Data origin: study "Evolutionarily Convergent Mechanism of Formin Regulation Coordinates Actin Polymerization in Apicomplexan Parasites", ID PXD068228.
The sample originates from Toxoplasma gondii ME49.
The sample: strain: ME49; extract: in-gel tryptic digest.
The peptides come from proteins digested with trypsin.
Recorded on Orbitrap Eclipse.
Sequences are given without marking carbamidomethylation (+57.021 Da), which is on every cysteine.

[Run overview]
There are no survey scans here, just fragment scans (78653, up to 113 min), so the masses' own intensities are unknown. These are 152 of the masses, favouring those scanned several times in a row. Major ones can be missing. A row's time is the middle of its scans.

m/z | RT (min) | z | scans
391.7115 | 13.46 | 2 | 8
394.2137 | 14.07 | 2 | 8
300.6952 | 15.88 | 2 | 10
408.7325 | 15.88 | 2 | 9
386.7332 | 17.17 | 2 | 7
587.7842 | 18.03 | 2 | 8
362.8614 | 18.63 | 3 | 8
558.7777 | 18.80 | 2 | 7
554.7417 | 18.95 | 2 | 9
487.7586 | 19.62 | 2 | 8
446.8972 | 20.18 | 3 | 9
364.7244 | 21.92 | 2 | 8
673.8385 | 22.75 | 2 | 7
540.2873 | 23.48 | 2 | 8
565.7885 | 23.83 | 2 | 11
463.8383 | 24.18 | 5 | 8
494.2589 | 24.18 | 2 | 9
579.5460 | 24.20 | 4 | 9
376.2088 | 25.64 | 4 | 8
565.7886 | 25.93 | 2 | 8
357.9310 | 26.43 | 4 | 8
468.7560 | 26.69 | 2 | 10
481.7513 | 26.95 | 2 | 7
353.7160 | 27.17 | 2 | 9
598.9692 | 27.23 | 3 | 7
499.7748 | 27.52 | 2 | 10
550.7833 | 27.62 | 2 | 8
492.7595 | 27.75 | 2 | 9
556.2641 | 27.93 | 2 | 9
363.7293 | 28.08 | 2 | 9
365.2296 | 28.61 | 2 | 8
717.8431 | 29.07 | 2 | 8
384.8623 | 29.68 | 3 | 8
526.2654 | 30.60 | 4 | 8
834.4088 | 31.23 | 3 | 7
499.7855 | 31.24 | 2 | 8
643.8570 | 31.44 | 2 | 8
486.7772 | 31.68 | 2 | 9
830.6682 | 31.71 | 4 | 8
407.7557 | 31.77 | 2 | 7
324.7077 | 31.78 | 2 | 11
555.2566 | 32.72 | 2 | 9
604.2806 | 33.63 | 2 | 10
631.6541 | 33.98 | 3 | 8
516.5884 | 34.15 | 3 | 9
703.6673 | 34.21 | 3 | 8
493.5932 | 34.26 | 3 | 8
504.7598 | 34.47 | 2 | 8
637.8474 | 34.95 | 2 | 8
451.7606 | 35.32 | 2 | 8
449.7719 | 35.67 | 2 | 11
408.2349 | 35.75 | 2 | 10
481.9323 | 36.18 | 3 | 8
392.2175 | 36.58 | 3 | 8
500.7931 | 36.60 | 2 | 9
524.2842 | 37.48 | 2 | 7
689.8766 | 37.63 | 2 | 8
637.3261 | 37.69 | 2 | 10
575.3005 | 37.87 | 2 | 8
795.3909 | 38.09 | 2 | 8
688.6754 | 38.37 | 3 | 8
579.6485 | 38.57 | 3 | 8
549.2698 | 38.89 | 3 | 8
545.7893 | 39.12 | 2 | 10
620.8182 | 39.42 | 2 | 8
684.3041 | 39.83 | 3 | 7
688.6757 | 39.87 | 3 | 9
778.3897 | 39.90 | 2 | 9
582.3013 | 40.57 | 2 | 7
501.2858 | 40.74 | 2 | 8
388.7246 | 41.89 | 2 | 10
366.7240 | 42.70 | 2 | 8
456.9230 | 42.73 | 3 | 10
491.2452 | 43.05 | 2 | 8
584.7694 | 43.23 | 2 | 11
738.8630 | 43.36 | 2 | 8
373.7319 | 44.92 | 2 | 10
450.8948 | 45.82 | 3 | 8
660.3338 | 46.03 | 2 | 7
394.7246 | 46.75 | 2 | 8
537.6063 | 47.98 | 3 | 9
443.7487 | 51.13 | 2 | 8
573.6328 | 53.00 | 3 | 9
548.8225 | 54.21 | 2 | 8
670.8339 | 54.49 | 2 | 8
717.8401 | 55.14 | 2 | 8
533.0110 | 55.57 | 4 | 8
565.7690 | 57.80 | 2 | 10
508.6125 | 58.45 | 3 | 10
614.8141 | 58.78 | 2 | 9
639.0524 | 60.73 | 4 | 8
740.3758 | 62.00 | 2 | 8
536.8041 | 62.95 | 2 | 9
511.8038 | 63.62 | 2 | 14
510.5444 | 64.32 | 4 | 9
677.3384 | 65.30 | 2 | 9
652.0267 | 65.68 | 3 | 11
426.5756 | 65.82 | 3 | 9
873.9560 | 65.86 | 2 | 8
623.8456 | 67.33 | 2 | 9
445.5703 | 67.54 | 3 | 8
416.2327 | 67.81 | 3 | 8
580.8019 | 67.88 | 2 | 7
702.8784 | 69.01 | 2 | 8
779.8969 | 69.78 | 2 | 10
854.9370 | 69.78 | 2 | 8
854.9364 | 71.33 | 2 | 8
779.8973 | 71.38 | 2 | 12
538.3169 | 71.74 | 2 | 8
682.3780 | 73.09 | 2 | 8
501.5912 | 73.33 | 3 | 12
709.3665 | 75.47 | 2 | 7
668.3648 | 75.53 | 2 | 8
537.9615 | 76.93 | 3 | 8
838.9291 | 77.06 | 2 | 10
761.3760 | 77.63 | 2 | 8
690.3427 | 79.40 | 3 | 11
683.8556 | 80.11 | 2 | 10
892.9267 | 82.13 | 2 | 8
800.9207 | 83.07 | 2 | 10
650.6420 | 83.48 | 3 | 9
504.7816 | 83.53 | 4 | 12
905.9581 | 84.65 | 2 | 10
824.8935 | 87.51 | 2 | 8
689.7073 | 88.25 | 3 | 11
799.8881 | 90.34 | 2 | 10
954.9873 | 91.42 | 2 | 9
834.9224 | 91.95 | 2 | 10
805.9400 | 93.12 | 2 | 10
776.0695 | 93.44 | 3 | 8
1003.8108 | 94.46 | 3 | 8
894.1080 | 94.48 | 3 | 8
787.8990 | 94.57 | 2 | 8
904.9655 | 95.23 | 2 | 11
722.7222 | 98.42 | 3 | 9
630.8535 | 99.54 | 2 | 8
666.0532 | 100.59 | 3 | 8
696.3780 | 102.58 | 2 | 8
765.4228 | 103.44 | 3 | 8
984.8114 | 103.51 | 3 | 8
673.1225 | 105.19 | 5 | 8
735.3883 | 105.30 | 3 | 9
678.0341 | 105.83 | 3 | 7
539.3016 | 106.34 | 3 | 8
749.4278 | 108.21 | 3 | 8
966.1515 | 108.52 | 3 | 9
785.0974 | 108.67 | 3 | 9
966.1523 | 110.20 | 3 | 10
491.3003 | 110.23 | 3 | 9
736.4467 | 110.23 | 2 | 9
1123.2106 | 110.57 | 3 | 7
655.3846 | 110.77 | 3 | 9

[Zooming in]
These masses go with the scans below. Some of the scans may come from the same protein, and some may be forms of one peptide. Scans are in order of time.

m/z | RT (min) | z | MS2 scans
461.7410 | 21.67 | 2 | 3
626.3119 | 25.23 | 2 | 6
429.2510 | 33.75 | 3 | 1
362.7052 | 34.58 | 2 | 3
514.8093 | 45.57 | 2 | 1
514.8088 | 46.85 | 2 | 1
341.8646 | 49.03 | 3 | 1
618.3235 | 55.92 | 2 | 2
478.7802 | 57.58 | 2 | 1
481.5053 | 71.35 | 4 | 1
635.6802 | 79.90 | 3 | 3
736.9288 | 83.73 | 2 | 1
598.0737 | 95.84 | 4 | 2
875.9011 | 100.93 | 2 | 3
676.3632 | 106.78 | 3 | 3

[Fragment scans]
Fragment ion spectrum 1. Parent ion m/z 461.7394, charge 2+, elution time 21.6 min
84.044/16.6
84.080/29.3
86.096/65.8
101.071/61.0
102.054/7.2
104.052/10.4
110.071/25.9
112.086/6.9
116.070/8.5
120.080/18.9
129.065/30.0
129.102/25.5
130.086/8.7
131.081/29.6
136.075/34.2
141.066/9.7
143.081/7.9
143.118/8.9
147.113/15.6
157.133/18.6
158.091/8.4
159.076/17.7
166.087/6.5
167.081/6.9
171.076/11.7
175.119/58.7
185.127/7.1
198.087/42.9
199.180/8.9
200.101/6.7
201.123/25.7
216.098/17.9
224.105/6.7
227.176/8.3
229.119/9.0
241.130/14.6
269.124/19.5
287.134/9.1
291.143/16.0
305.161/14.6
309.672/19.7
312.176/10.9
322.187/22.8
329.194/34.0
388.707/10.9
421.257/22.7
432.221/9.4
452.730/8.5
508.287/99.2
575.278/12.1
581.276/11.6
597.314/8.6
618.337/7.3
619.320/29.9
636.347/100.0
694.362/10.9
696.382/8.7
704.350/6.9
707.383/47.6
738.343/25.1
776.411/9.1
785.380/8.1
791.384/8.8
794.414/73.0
Peak annotations:
175.119 y1
322.187 y2
421.257 y3
508.287 y4
636.347 y5
707.383 y6
794.414 y7
129.065 b2
216.098 b3
287.134 b4
158.091 y1-17
305.161 y2-17
618.337 y5-18
619.320 y5-17
309.672 y5-18^2
776.411 y7-18
388.707 y7-18^2
198.087 b3-18
269.124 b4-18
101.071 a2
452.730 precursor-18^2
131.081 int(AS-28)
141.066 int(AS-18)
159.076 int(AS)
200.101 int(AQ)
84.044 Q-17 immonium
112.086 R-17 immonium
120.080 F immonium
Call: GASAQSVFR
Probability correct: 99%
Source protein: DUF1279 domain-containing protein (TGME49_277690, S8G1G2)

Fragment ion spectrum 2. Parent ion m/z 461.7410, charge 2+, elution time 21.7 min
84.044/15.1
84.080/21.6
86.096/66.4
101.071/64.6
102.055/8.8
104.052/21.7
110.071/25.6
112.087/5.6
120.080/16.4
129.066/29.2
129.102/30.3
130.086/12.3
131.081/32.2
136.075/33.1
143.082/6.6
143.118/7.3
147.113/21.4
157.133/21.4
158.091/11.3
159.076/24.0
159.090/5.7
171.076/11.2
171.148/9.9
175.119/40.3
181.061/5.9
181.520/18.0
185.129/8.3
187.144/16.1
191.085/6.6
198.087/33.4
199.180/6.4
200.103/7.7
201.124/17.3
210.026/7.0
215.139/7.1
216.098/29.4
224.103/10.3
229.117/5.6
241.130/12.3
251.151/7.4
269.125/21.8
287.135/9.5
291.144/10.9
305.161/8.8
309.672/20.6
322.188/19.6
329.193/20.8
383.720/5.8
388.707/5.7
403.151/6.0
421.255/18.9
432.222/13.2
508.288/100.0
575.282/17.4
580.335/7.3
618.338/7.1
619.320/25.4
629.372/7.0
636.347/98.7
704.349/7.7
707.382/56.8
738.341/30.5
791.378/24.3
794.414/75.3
The same precursor as scan 1 and at about the same time. Shared peaks include scan 1's b4, y1, y2, y3, y4, y5, y6 and y7.
Peak annotations:
175.119 y1
322.188 y2
421.255 y3
508.288 y4
636.347 y5
707.382 y6
794.414 y7
129.066 b2
216.098 b3
287.135 b4
158.091 y1-17
305.161 y2-17
618.338 y5-18
619.320 y5-17
309.672 y5-18^2
388.707 y7-18^2
198.087 b3-18
269.125 b4-18
101.071 a2
131.081 int(AS-28)
159.076 int(AS)
200.103 int(AQ)
84.044 Q-17 immonium
112.087 R-17 immonium
120.080 F immonium
Call: GASAQSVFR
Probability correct: 99%
Source protein: DUF1279 domain-containing protein (TGME49_277690, S8G1G2)

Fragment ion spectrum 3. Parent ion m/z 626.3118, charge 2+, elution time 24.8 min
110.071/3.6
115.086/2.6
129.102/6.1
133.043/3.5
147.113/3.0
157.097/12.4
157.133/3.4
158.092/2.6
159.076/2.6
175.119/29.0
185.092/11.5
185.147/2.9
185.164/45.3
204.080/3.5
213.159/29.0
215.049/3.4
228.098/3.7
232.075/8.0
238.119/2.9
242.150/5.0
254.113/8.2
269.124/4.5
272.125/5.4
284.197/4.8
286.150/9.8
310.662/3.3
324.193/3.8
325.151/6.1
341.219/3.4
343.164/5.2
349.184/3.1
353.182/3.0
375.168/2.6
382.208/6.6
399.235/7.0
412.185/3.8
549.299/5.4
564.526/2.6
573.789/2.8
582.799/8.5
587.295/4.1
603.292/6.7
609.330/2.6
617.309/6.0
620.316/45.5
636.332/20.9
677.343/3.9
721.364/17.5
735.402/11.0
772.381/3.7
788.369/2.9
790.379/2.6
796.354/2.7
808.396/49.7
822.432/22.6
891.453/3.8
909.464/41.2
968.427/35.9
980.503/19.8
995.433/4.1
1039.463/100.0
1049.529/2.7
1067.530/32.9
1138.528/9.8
Peak annotations:
175.119 y1
349.184 y3
549.299 y5
636.332 y6
735.402 y7
822.432 y8
909.464 y9
980.503 y10
1067.530 y11
582.799 y12^2
185.092 b2
272.125 b3
343.164 b4
158.092 y1-17
891.453 y9-18
1049.529 y11-18
573.789 y12-18^2
254.113 b3-18
325.151 b4-18
412.185 b5-18
157.097 a2
617.309 precursor-18^2
Call: SPSASSVSSLSSR
Probability correct: 99%
Source protein: Uncharacterized protein (TGME49_299130, S8FD67)
Likely interfering peptide: IVACSTPYNAR [z=2] - b2 213.159, b3 284.197, y5 620.316, y6 721.364, y7 808.396, y8 968.427, y9 1039.463, y10 1138.528

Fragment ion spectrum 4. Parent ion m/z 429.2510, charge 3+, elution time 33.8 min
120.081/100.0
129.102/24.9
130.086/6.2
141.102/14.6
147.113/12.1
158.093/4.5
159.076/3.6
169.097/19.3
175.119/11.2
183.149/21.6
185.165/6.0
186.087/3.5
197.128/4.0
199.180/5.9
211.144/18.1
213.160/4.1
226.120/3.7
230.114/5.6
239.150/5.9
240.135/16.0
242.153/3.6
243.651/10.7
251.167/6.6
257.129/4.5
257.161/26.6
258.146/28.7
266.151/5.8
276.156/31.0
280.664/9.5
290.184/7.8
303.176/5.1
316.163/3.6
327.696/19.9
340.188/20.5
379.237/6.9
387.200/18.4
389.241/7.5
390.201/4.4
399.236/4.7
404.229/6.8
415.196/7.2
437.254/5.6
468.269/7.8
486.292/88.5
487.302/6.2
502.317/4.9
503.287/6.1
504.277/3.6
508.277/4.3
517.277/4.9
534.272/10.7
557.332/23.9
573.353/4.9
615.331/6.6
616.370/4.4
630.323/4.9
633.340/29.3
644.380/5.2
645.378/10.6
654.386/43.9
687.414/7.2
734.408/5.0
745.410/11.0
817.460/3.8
Peak annotations:
147.113 y1
276.156 y2
390.201 y3
503.287 y4
616.370 y5
687.414 y6
129.102 y1-18
130.086 y1-17
258.146 y2-18
199.180 a2
Call: IIDKEALINEK
Probability correct: 90%
Source protein: DUF1279 domain-containing protein (TGME49_277690, S8G1G2)

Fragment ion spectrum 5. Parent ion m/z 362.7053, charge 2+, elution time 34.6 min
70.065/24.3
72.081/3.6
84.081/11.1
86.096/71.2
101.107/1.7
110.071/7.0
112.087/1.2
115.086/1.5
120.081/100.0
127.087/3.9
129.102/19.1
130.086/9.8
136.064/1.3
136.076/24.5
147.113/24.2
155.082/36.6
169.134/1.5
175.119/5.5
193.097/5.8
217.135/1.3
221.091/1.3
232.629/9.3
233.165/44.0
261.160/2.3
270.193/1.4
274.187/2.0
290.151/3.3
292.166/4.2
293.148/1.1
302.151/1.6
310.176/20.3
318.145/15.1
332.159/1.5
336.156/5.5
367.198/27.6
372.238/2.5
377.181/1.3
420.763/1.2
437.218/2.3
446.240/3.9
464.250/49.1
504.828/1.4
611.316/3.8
Peak annotations: none
Call: not identified

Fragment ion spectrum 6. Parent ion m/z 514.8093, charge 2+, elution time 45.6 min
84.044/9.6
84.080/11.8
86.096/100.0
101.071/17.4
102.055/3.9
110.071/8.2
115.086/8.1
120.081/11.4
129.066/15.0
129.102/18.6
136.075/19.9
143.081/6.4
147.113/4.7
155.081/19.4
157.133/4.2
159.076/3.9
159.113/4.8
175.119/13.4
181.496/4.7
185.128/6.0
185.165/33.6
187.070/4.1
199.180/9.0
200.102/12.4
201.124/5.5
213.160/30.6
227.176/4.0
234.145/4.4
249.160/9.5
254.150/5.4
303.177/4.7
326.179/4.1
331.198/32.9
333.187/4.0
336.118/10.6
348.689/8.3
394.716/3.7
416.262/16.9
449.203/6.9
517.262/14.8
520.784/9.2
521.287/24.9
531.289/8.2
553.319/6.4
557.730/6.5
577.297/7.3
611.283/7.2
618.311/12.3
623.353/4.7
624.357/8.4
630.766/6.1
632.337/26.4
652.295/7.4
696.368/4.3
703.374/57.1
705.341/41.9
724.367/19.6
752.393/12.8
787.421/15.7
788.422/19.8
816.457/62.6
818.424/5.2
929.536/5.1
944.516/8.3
Peak annotations:
175.119 y1
416.262 y4
531.289 y5
632.337 y6
703.374 y7
816.457 y8
929.536 y9
213.160 b2
185.165 a2
86.096 L/I immonium
Call: VLLATDVAAR
Probability correct: 80%
Could also be: VLIATDVAAR (prob. 15%)
These differ only by I and L, which have the same mass.
Source protein: ATP-dependent RNA helicase (TGME49_205540, S8GDR3)
Likely interfering peptide: GAAADDPGVYAHLAGR [z=3] - b2 129.066, b3 200.102, y3 303.177, y5 553.319, y6 624.357, y7 787.421

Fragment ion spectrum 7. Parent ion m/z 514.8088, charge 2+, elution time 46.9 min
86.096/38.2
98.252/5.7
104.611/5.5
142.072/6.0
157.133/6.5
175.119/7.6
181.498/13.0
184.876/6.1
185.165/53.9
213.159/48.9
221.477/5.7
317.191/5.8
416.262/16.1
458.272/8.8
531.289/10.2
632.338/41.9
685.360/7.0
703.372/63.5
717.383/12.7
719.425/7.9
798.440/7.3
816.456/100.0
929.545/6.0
Peak annotations:
175.119 y1
317.191 y3
416.262 y4
531.289 y5
632.338 y6
703.372 y7
816.456 y8
929.545 y9
213.159 b2
685.360 y7-18
798.440 y8-18
185.165 a2
86.096 L/I immonium
Call: VLLATDVAAR
Probability correct: 80%
Could also be: VLIATDVAAR (prob. 15%)
These differ only by I and L, which have the same mass.
Source protein: ATP-dependent RNA helicase (TGME49_205540, S8GDR3)

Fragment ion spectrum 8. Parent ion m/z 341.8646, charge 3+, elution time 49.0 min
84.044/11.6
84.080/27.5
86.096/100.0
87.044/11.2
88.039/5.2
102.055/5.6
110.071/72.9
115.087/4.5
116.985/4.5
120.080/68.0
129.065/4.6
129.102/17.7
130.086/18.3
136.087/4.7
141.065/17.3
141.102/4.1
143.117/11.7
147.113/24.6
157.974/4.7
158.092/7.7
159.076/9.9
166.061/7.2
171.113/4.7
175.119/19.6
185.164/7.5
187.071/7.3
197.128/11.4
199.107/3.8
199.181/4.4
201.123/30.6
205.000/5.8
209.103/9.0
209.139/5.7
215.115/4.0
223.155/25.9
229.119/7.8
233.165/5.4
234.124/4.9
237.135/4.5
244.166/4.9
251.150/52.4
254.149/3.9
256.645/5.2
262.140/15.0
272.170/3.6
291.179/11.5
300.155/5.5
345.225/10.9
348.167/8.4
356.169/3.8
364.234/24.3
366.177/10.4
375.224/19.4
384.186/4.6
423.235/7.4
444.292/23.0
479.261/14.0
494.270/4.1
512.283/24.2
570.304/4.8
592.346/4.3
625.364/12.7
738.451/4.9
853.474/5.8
Peak annotations:
147.113 y1
262.140 y2
375.224 y3
512.283 y4
256.645 y4^2
625.364 y5
738.451 y6
853.474 y7
171.113 b2
129.102 y1-18
130.086 y1-17
494.270 y4-18
143.117 a2
300.155 int(ADL)
364.234 int(LLH)
366.177 int(HLD)
479.261 int(DLLH)
84.080 K-17 immonium
86.096 L/I immonium
88.039 D immonium
110.071 H immonium
Call: VADLLHLDK
Probability correct: 99%
Source protein: DUF1279 domain-containing protein (TGME49_277690, S8G1G2)

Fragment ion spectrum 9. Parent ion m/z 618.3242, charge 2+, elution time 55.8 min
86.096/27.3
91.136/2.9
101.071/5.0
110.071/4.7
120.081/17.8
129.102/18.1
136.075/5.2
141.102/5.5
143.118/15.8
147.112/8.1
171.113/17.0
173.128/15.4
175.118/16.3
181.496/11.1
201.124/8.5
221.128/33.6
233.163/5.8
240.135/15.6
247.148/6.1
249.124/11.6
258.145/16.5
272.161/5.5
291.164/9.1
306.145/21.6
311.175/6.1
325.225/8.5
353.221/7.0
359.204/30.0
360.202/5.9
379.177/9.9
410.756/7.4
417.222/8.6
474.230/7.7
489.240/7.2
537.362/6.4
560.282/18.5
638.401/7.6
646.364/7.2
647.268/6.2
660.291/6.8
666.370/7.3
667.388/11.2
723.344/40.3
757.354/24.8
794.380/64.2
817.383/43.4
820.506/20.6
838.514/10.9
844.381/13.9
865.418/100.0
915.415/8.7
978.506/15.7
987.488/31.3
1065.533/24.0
Peak annotations:
175.118 y1
489.240 y4
560.282 y5
723.344 y6
794.380 y7
865.418 y8
978.506 y9
1065.533 y10
171.113 b2
258.145 b3
240.135 b3-18
353.221 b4-18
143.118 a2
173.128 int(LS-28)
201.124 int(LS)
272.161 int(SIA)
306.145 int(AAY)
86.096 L/I immonium
136.075 Y immonium
Call: GLSIAAYANAER
Probability correct: 99%
Source protein: ATP-dependent RNA helicase (TGME49_205540, S8GDR3)
Likely interfering peptide: LRPAVTLSVASPADDPSR [z=3] - y3 359.204, y4 474.230, b6 638.401, y7 757.354, b8 838.514, y8 844.381, y9 915.415

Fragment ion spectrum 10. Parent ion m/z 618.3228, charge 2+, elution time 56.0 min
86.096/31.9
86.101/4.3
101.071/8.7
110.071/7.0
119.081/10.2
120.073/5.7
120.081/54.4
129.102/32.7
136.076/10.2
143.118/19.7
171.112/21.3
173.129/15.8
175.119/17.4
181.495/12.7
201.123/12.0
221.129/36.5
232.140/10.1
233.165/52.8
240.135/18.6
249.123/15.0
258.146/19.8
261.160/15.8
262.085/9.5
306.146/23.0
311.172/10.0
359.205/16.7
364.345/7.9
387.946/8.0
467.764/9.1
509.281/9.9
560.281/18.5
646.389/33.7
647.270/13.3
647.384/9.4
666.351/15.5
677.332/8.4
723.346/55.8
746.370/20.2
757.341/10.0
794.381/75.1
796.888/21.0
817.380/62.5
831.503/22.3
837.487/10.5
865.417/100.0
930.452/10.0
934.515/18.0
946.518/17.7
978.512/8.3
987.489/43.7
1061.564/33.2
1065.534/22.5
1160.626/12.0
Same precursor as scan 9 and at about the same time. The peaks in common include that scan's b2, b3, y1, y5, y6, y7, y8 and y10.
Peak annotations:
175.119 y1
560.281 y5
723.346 y6
794.381 y7
865.417 y8
1065.534 y10
171.112 b2
258.146 b3
240.135 b3-18
143.118 a2
306.146 int(AAY)
86.096 L/I immonium
136.076 Y immonium
Call: GLSIAAYANAER
Probability correct: 99%
Source protein: ATP-dependent RNA helicase (TGME49_205540, S8GDR3)

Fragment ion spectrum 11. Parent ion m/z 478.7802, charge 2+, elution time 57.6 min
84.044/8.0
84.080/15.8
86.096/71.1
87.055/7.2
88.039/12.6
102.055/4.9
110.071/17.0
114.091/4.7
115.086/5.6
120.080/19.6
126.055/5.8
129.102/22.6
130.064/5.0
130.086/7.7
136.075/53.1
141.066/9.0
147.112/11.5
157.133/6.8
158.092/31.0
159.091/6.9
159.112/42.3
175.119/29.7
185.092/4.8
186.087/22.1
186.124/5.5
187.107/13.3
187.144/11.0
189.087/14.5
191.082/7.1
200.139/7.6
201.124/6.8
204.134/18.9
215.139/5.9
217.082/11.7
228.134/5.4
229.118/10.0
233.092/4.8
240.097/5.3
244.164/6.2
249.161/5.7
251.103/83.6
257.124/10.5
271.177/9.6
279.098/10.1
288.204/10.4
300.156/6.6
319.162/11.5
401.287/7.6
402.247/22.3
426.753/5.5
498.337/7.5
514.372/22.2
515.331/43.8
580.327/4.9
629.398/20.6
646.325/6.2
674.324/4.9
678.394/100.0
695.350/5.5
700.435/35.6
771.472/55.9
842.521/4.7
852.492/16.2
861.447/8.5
Peak annotations:
175.119 y1
288.204 y2
401.287 y3
514.372 y4
629.398 y5
700.435 y6
771.472 y7
186.087 b2
257.124 b3
271.177 y2-17
240.097 b3-17
87.055 a1
158.092 a2
300.156 int(ADL)
86.096 L/I immonium
88.039 D immonium
Call: NAAADLLLR
Probability correct: 99%
Source protein: Uncharacterized protein (TGME49_299130, S8FD67)

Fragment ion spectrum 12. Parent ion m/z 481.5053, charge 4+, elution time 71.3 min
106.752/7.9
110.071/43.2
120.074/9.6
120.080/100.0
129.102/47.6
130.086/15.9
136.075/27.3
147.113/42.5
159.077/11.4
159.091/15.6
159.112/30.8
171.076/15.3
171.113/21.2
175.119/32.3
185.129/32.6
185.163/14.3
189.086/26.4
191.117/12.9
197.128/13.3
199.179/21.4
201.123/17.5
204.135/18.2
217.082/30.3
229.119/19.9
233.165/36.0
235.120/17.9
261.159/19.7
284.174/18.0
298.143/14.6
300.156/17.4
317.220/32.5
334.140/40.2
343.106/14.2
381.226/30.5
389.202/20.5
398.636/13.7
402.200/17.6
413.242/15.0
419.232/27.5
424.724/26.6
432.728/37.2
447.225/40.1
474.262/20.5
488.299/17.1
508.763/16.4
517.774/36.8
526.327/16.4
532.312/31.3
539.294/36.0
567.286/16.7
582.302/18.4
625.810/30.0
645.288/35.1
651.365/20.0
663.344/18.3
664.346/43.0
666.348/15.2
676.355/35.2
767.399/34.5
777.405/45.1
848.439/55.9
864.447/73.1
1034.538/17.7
Peak annotations:
147.113 y1
284.174 y2
381.226 y3
191.117 y3^2
539.294 y5
676.355 y6
777.405 y7
389.202 y7^2
848.439 y8
424.724 y8^2
474.262 y9^2
1034.538 y10
517.774 y10^2
582.302 y11^2
625.810 y12^2
261.159 b2
447.225 b4
129.102 y1-18
130.086 y1-17
508.763 y10-18^2
233.165 a2
419.232 a4
159.077 int(AS)
171.113 int(VA)
189.086 int(SE-28)
201.123 int(LS)
217.082 int(SE)
229.119 int(DL)
235.120 int(PH)
300.156 int(ADL)
334.140 int(FAD)
413.242 int(ADLL)
110.071 H immonium
120.080 F immonium
Call: LFADLLSESVATHASPHK
Probability correct: 99%
Source protein: Uncharacterized protein (TGME49_299130, S8FD67)

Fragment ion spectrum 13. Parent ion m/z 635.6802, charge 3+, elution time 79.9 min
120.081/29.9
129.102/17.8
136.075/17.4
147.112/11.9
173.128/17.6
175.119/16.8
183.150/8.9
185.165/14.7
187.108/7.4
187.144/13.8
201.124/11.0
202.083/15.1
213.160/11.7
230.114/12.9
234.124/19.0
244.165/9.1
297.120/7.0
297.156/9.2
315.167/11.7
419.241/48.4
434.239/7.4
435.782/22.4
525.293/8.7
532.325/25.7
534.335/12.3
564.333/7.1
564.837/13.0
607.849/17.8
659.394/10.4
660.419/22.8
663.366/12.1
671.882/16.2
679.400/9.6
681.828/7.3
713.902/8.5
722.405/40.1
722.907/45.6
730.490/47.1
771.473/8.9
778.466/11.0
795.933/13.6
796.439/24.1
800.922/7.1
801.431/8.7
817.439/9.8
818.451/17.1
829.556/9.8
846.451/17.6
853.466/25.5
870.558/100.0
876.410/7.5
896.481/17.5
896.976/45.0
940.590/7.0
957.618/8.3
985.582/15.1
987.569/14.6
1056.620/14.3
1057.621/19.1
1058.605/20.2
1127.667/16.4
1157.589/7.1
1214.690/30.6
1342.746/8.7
Peak annotations:
175.119 y1
419.241 y3
532.325 y4
660.419 y5
870.558 y7
435.782 y7^2
985.582 y8
1056.620 y9
1127.667 y10
564.333 y10^2
1214.690 y11
607.849 y11^2
1342.746 y12
671.882 y12^2
722.405 y13^2
795.933 y14^2
896.481 y16^2
201.124 b2
315.167 b3
663.366 y12-17^2
297.156 b3-18
173.128 a2
202.083 int(SN)
230.114 int(TQ)
120.081 F immonium
722.907 y13^2 isotope
796.439 y14^2 isotope
Call: ISNFTQSAADPLKIPFR
Probability correct: 99%
Source protein: ATP-dependent RNA helicase (TGME49_205540, S8GDR3)

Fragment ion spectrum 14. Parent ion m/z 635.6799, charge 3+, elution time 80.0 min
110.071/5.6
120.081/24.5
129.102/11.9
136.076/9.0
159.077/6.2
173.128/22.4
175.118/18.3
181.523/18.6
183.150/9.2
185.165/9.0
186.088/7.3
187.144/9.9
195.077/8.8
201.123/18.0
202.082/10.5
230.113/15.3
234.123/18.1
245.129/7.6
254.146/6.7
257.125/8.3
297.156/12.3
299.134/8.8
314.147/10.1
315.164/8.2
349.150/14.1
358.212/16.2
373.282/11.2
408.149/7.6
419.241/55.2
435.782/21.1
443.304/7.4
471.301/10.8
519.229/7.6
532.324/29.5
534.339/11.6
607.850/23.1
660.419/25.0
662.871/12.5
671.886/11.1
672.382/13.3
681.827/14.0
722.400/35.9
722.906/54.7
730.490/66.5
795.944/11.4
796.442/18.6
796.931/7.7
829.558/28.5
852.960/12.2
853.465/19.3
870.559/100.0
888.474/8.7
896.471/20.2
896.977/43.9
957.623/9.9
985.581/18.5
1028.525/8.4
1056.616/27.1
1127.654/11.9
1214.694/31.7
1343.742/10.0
The same precursor as scan 13 and at about the same time. Shared peaks include that scan's y9, y10, y11, y11^2, y12^2, y13^2, y14^2 and y16^2.
Peak annotations:
175.118 y1
419.241 y3
532.324 y4
660.419 y5
870.559 y7
435.782 y7^2
985.581 y8
1056.616 y9
1127.654 y10
1214.694 y11
607.850 y11^2
671.886 y12^2
722.400 y13^2
795.944 y14^2
852.960 y15^2
896.471 y16^2
201.123 b2
315.164 b3
662.871 y12-18^2
297.156 b3-18
173.128 a2
159.077 int(SA)
202.082 int(SN)
230.113 int(TQ)
245.129 int(PF)
349.150 int(SNF)
358.212 int(IPF)
120.081 F immonium
672.382 y12^2 isotope
722.906 y13^2 isotope
796.442 y14^2 isotope
853.465 y15^2 isotope
Call: ISNFTQSAADPLKIPFR
Probability correct: 99%
Source protein: ATP-dependent RNA helicase (TGME49_205540, S8GDR3)
Likely interfering peptide: ANQQVPFILIK [z=2] - b2 186.088, b3 314.147, y3 373.282, y6 730.490, y7 829.558

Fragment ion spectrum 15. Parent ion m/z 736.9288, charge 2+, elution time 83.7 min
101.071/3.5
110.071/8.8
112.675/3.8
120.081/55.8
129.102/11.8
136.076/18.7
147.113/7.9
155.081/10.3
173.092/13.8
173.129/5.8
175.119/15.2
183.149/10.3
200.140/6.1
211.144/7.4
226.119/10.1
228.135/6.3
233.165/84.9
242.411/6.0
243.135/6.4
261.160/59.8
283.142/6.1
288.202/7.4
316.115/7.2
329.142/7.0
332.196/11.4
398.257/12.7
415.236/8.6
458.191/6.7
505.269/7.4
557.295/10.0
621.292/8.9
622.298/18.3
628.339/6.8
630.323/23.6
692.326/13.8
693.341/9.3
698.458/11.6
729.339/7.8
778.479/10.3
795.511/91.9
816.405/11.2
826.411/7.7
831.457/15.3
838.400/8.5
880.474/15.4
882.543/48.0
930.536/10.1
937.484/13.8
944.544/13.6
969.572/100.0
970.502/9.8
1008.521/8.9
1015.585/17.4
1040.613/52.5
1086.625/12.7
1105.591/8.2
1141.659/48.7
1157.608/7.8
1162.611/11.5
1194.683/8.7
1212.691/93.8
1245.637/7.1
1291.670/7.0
Peak annotations:
175.119 y1
288.202 y2
698.458 y6
795.511 y7
398.257 y7^2
882.543 y8
969.572 y9
1040.613 y10
1141.659 y11
1212.691 y12
261.160 b2
332.196 b3
778.479 y7-17
1194.683 y12-18
415.236 b4-18
233.165 a2
155.081 int(AT-18)
173.092 int(AT)
183.149 int(PL-28)
211.144 int(PL)
120.081 F immonium
Call: FIATASSPPLLSLR
Probability correct: 99%
Source protein: Uncharacterized protein (TGME49_299130, S8FD67)

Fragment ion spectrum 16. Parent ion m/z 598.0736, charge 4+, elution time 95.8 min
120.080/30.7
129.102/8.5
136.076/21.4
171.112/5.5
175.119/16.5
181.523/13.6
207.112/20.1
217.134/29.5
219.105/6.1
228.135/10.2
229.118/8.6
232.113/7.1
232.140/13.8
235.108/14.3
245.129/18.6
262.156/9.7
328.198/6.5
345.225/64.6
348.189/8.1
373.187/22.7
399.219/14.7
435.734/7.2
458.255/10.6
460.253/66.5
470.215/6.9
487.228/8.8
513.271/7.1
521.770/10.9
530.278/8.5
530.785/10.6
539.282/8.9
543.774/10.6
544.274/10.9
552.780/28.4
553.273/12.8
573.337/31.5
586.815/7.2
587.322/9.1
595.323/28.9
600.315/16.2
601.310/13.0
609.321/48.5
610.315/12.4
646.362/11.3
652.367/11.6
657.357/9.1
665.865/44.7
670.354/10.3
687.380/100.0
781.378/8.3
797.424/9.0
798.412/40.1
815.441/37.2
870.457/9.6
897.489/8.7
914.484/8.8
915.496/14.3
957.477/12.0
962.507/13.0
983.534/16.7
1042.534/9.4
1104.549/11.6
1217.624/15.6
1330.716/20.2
Peak annotations:
175.119 y1
232.140 y2
345.225 y3
460.253 y4
573.337 y5
687.380 y6
815.441 y7
962.507 y8
530.278 y9^2
235.108 b2
870.457 b7
435.734 b7^2
957.477 b8
1104.549 b9
552.780 b9^2
1217.624 b10
609.321 b10^2
1330.716 b11
665.865 b11^2
328.198 y3-17
670.354 y6-17
797.424 y7-18
798.412 y7-17
399.219 y7-18^2
1042.534 y9-17
521.770 y9-17^2
543.774 b9-18^2
544.274 b9-17^2
600.315 b10-18^2
657.357 b11-17^2
207.112 a2
171.112 int(LG)
217.134 int(PF-28)
228.135 int(NL)
229.118 int(LD)
245.129 int(PF)
373.187 int(PFQ)
487.228 int(PFQN)
120.080 F immonium
136.076 Y immonium
Call: AYKEHQLSFLLPFQNLDLGR
Probability correct: 99%
Source protein: ATP-dependent RNA helicase (TGME49_205540, S8GDR3)

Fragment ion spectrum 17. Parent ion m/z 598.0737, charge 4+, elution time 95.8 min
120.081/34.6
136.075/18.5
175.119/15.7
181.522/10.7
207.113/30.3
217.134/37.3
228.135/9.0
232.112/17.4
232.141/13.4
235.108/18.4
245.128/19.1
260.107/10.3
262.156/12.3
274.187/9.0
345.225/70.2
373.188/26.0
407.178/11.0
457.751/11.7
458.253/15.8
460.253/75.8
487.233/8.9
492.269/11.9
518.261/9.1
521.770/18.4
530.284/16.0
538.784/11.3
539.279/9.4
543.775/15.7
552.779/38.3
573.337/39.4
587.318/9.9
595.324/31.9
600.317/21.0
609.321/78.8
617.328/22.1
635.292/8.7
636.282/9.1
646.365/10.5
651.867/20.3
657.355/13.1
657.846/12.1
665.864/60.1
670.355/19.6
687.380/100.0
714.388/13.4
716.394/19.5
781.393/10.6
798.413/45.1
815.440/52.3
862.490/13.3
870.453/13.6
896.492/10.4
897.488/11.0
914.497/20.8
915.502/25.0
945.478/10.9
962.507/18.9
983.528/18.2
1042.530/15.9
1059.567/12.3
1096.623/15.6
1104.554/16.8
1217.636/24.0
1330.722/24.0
Same precursor as scan 16 and at about the same time. Shared peaks include scan 16's y2, y3, y4, y5, y6, y7, y8 and y9^2.
Peak annotations:
175.119 y1
232.141 y2
345.225 y3
460.253 y4
573.337 y5
687.380 y6
815.440 y7
962.507 y8
1059.567 y9
530.284 y9^2
235.108 b2
870.453 b7
1104.554 b9
552.779 b9^2
1217.636 b10
609.321 b10^2
1330.722 b11
665.864 b11^2
714.388 b12^2
670.355 y6-17
798.413 y7-17
945.478 y8-17
1042.530 y9-17
521.770 y9-17^2
543.775 b9-18^2
600.317 b10-18^2
657.355 b11-17^2
207.113 a2
217.134 int(PF-28)
228.135 int(NL)
245.128 int(PF)
373.188 int(PFQ)
487.233 int(PFQN)
120.081 F immonium
136.075 Y immonium
Call: AYKEHQLSFLLPFQNLDLGR
Probability correct: 99%
Source protein: ATP-dependent RNA helicase (TGME49_205540, S8GDR3)
Likely interfering peptide: CVFLDLEPTVVDEVR [z=3] - b2 260.107, y2 274.187, b3 407.178, y4 518.261, y5 617.328, b5 635.292, y6 716.394, y8 914.497

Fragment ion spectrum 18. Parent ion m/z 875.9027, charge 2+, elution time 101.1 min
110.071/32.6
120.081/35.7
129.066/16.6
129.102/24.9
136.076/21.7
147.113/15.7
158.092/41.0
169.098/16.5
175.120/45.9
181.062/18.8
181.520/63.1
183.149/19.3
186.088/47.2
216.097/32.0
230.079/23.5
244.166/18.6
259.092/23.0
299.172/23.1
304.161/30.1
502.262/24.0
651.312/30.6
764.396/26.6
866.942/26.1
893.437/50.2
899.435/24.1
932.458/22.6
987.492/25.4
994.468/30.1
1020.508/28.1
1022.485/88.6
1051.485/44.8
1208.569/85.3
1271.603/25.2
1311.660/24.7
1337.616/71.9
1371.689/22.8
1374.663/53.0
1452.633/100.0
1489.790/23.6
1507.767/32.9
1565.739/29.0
Peak annotations:
175.120 y1
304.161 y2
651.312 y5
764.396 y6
893.437 y7
1022.485 y8
1208.569 y9
1337.616 y10
1452.633 y11
1565.739 y12
186.088 b2
299.172 b3
158.092 a2
259.092 int(EE)
120.081 F immonium
Call: NALDEWEELAFEER
Probability correct: 99%
Source protein: ATP-dependent RNA helicase (TGME49_205540, S8GDR3)

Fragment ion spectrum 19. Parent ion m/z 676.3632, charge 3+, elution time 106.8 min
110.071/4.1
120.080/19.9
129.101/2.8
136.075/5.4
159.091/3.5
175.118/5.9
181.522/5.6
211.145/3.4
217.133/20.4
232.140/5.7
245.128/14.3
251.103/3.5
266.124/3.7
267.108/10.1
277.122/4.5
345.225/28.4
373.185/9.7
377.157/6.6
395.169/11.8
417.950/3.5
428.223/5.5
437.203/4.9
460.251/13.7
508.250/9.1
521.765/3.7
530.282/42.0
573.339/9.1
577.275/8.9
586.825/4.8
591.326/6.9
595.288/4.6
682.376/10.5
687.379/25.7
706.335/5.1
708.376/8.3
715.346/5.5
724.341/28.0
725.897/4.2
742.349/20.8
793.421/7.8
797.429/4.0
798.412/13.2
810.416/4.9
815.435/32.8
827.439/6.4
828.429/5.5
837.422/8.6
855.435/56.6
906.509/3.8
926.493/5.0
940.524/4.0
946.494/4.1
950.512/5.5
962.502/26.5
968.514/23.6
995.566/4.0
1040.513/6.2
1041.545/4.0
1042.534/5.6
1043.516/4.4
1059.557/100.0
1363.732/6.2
Compared with scan 16, this peptide measures about 362.20 Da lighter. The peaks in common include scan 16's y2, y3, y4, y5, y6, y7, y8 and y9^2. Moved by the same mass, divided by the ion's charge: scan 16's b7 to 508.250 (b4 here), b8 to 595.288 (b5 here), b9 to 742.349 (b6 here), b10 to 855.435 (b7 here), b10^2 to 428.223 (b7^2 here).
Peak annotations:
175.118 y1
232.140 y2
345.225 y3
460.251 y4
573.339 y5
687.379 y6
815.435 y7
962.502 y8
1059.557 y9
530.282 y9^2
586.825 y10^2
267.108 b2
395.169 b3
508.250 b4
595.288 b5
742.349 b6
855.435 b7
428.223 b7^2
968.514 b8
797.429 y7-18
798.412 y7-17
1041.545 y9-18
1042.534 y9-17
521.765 y9-17^2
708.376 y12-17^2
940.524 y16-18^2
377.157 b3-18
577.275 b5-18
724.341 b6-18
837.422 b7-18
950.512 b8-18
827.439 a7
211.145 int(LP)
217.133 int(PF-28)
245.128 int(PF)
266.124 int(HQ)
373.185 int(PFQ)
110.071 H immonium
120.080 F immonium
Call: EHQLSFLLPFQNLDLGR
Probability correct: 99%
Source protein: ATP-dependent RNA helicase (TGME49_205540, S8GDR3)

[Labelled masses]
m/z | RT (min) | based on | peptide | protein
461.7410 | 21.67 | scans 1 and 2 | GASAQSVFR | DUF1279 domain-containing protein (S8G1G2)
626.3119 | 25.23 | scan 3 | SPSASSVSSLSSR | Uncharacterized protein (S8FD67)
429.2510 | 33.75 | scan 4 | IIDKEALINEK | DUF1279 domain-containing protein (S8G1G2)
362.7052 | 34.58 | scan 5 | not assigned | -
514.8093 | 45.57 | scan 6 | VLLATDVAAR (I or L uncertain) | ATP-dependent RNA helicase (S8GDR3)
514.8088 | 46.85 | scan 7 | VLLATDVAAR (I or L uncertain) | ATP-dependent RNA helicase (S8GDR3)
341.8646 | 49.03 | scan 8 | VADLLHLDK | DUF1279 domain-containing protein (S8G1G2)
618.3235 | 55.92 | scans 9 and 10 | GLSIAAYANAER | ATP-dependent RNA helicase (S8GDR3)
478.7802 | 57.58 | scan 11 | NAAADLLLR | Uncharacterized protein (S8FD67)
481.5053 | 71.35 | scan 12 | LFADLLSESVATHASPHK | Uncharacterized protein (S8FD67)
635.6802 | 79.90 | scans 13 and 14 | ISNFTQSAADPLKIPFR | ATP-dependent RNA helicase (S8GDR3)
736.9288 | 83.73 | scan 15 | FIATASSPPLLSLR | Uncharacterized protein (S8FD67)
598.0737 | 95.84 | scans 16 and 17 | AYKEHQLSFLLPFQNLDLGR | ATP-dependent RNA helicase (S8GDR3)
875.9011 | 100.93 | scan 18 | NALDEWEELAFEER | ATP-dependent RNA helicase (S8GDR3)
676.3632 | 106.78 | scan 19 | EHQLSFLLPFQNLDLGR | ATP-dependent RNA helicase (S8GDR3)

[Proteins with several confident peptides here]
- Scans 1, 2, 4 and 8: 3 peptides of DUF1279 domain-containing protein (TGME49_277690, S8G1G2). These scans cover residues 378-386 and 550-569 of its 639 residues.
- Scans 3, 11, 12 and 15: 4 peptides of Uncharacterized protein (TGME49_299130, S8FD67). These scans cover residues 822-835, 1729-1737, 2711-2723 and 2868-2885 of its 3210 residues.
- Scans 6, 7, 9, 10, 13, 14, 16, 17, 18 and 19: 6 peptides of ATP-dependent RNA helicase (TGME49_205540, S8GDR3). These scans cover residues 679-688, 745-756, 791-810, 831-847 and 911-924 of its 1069 residues.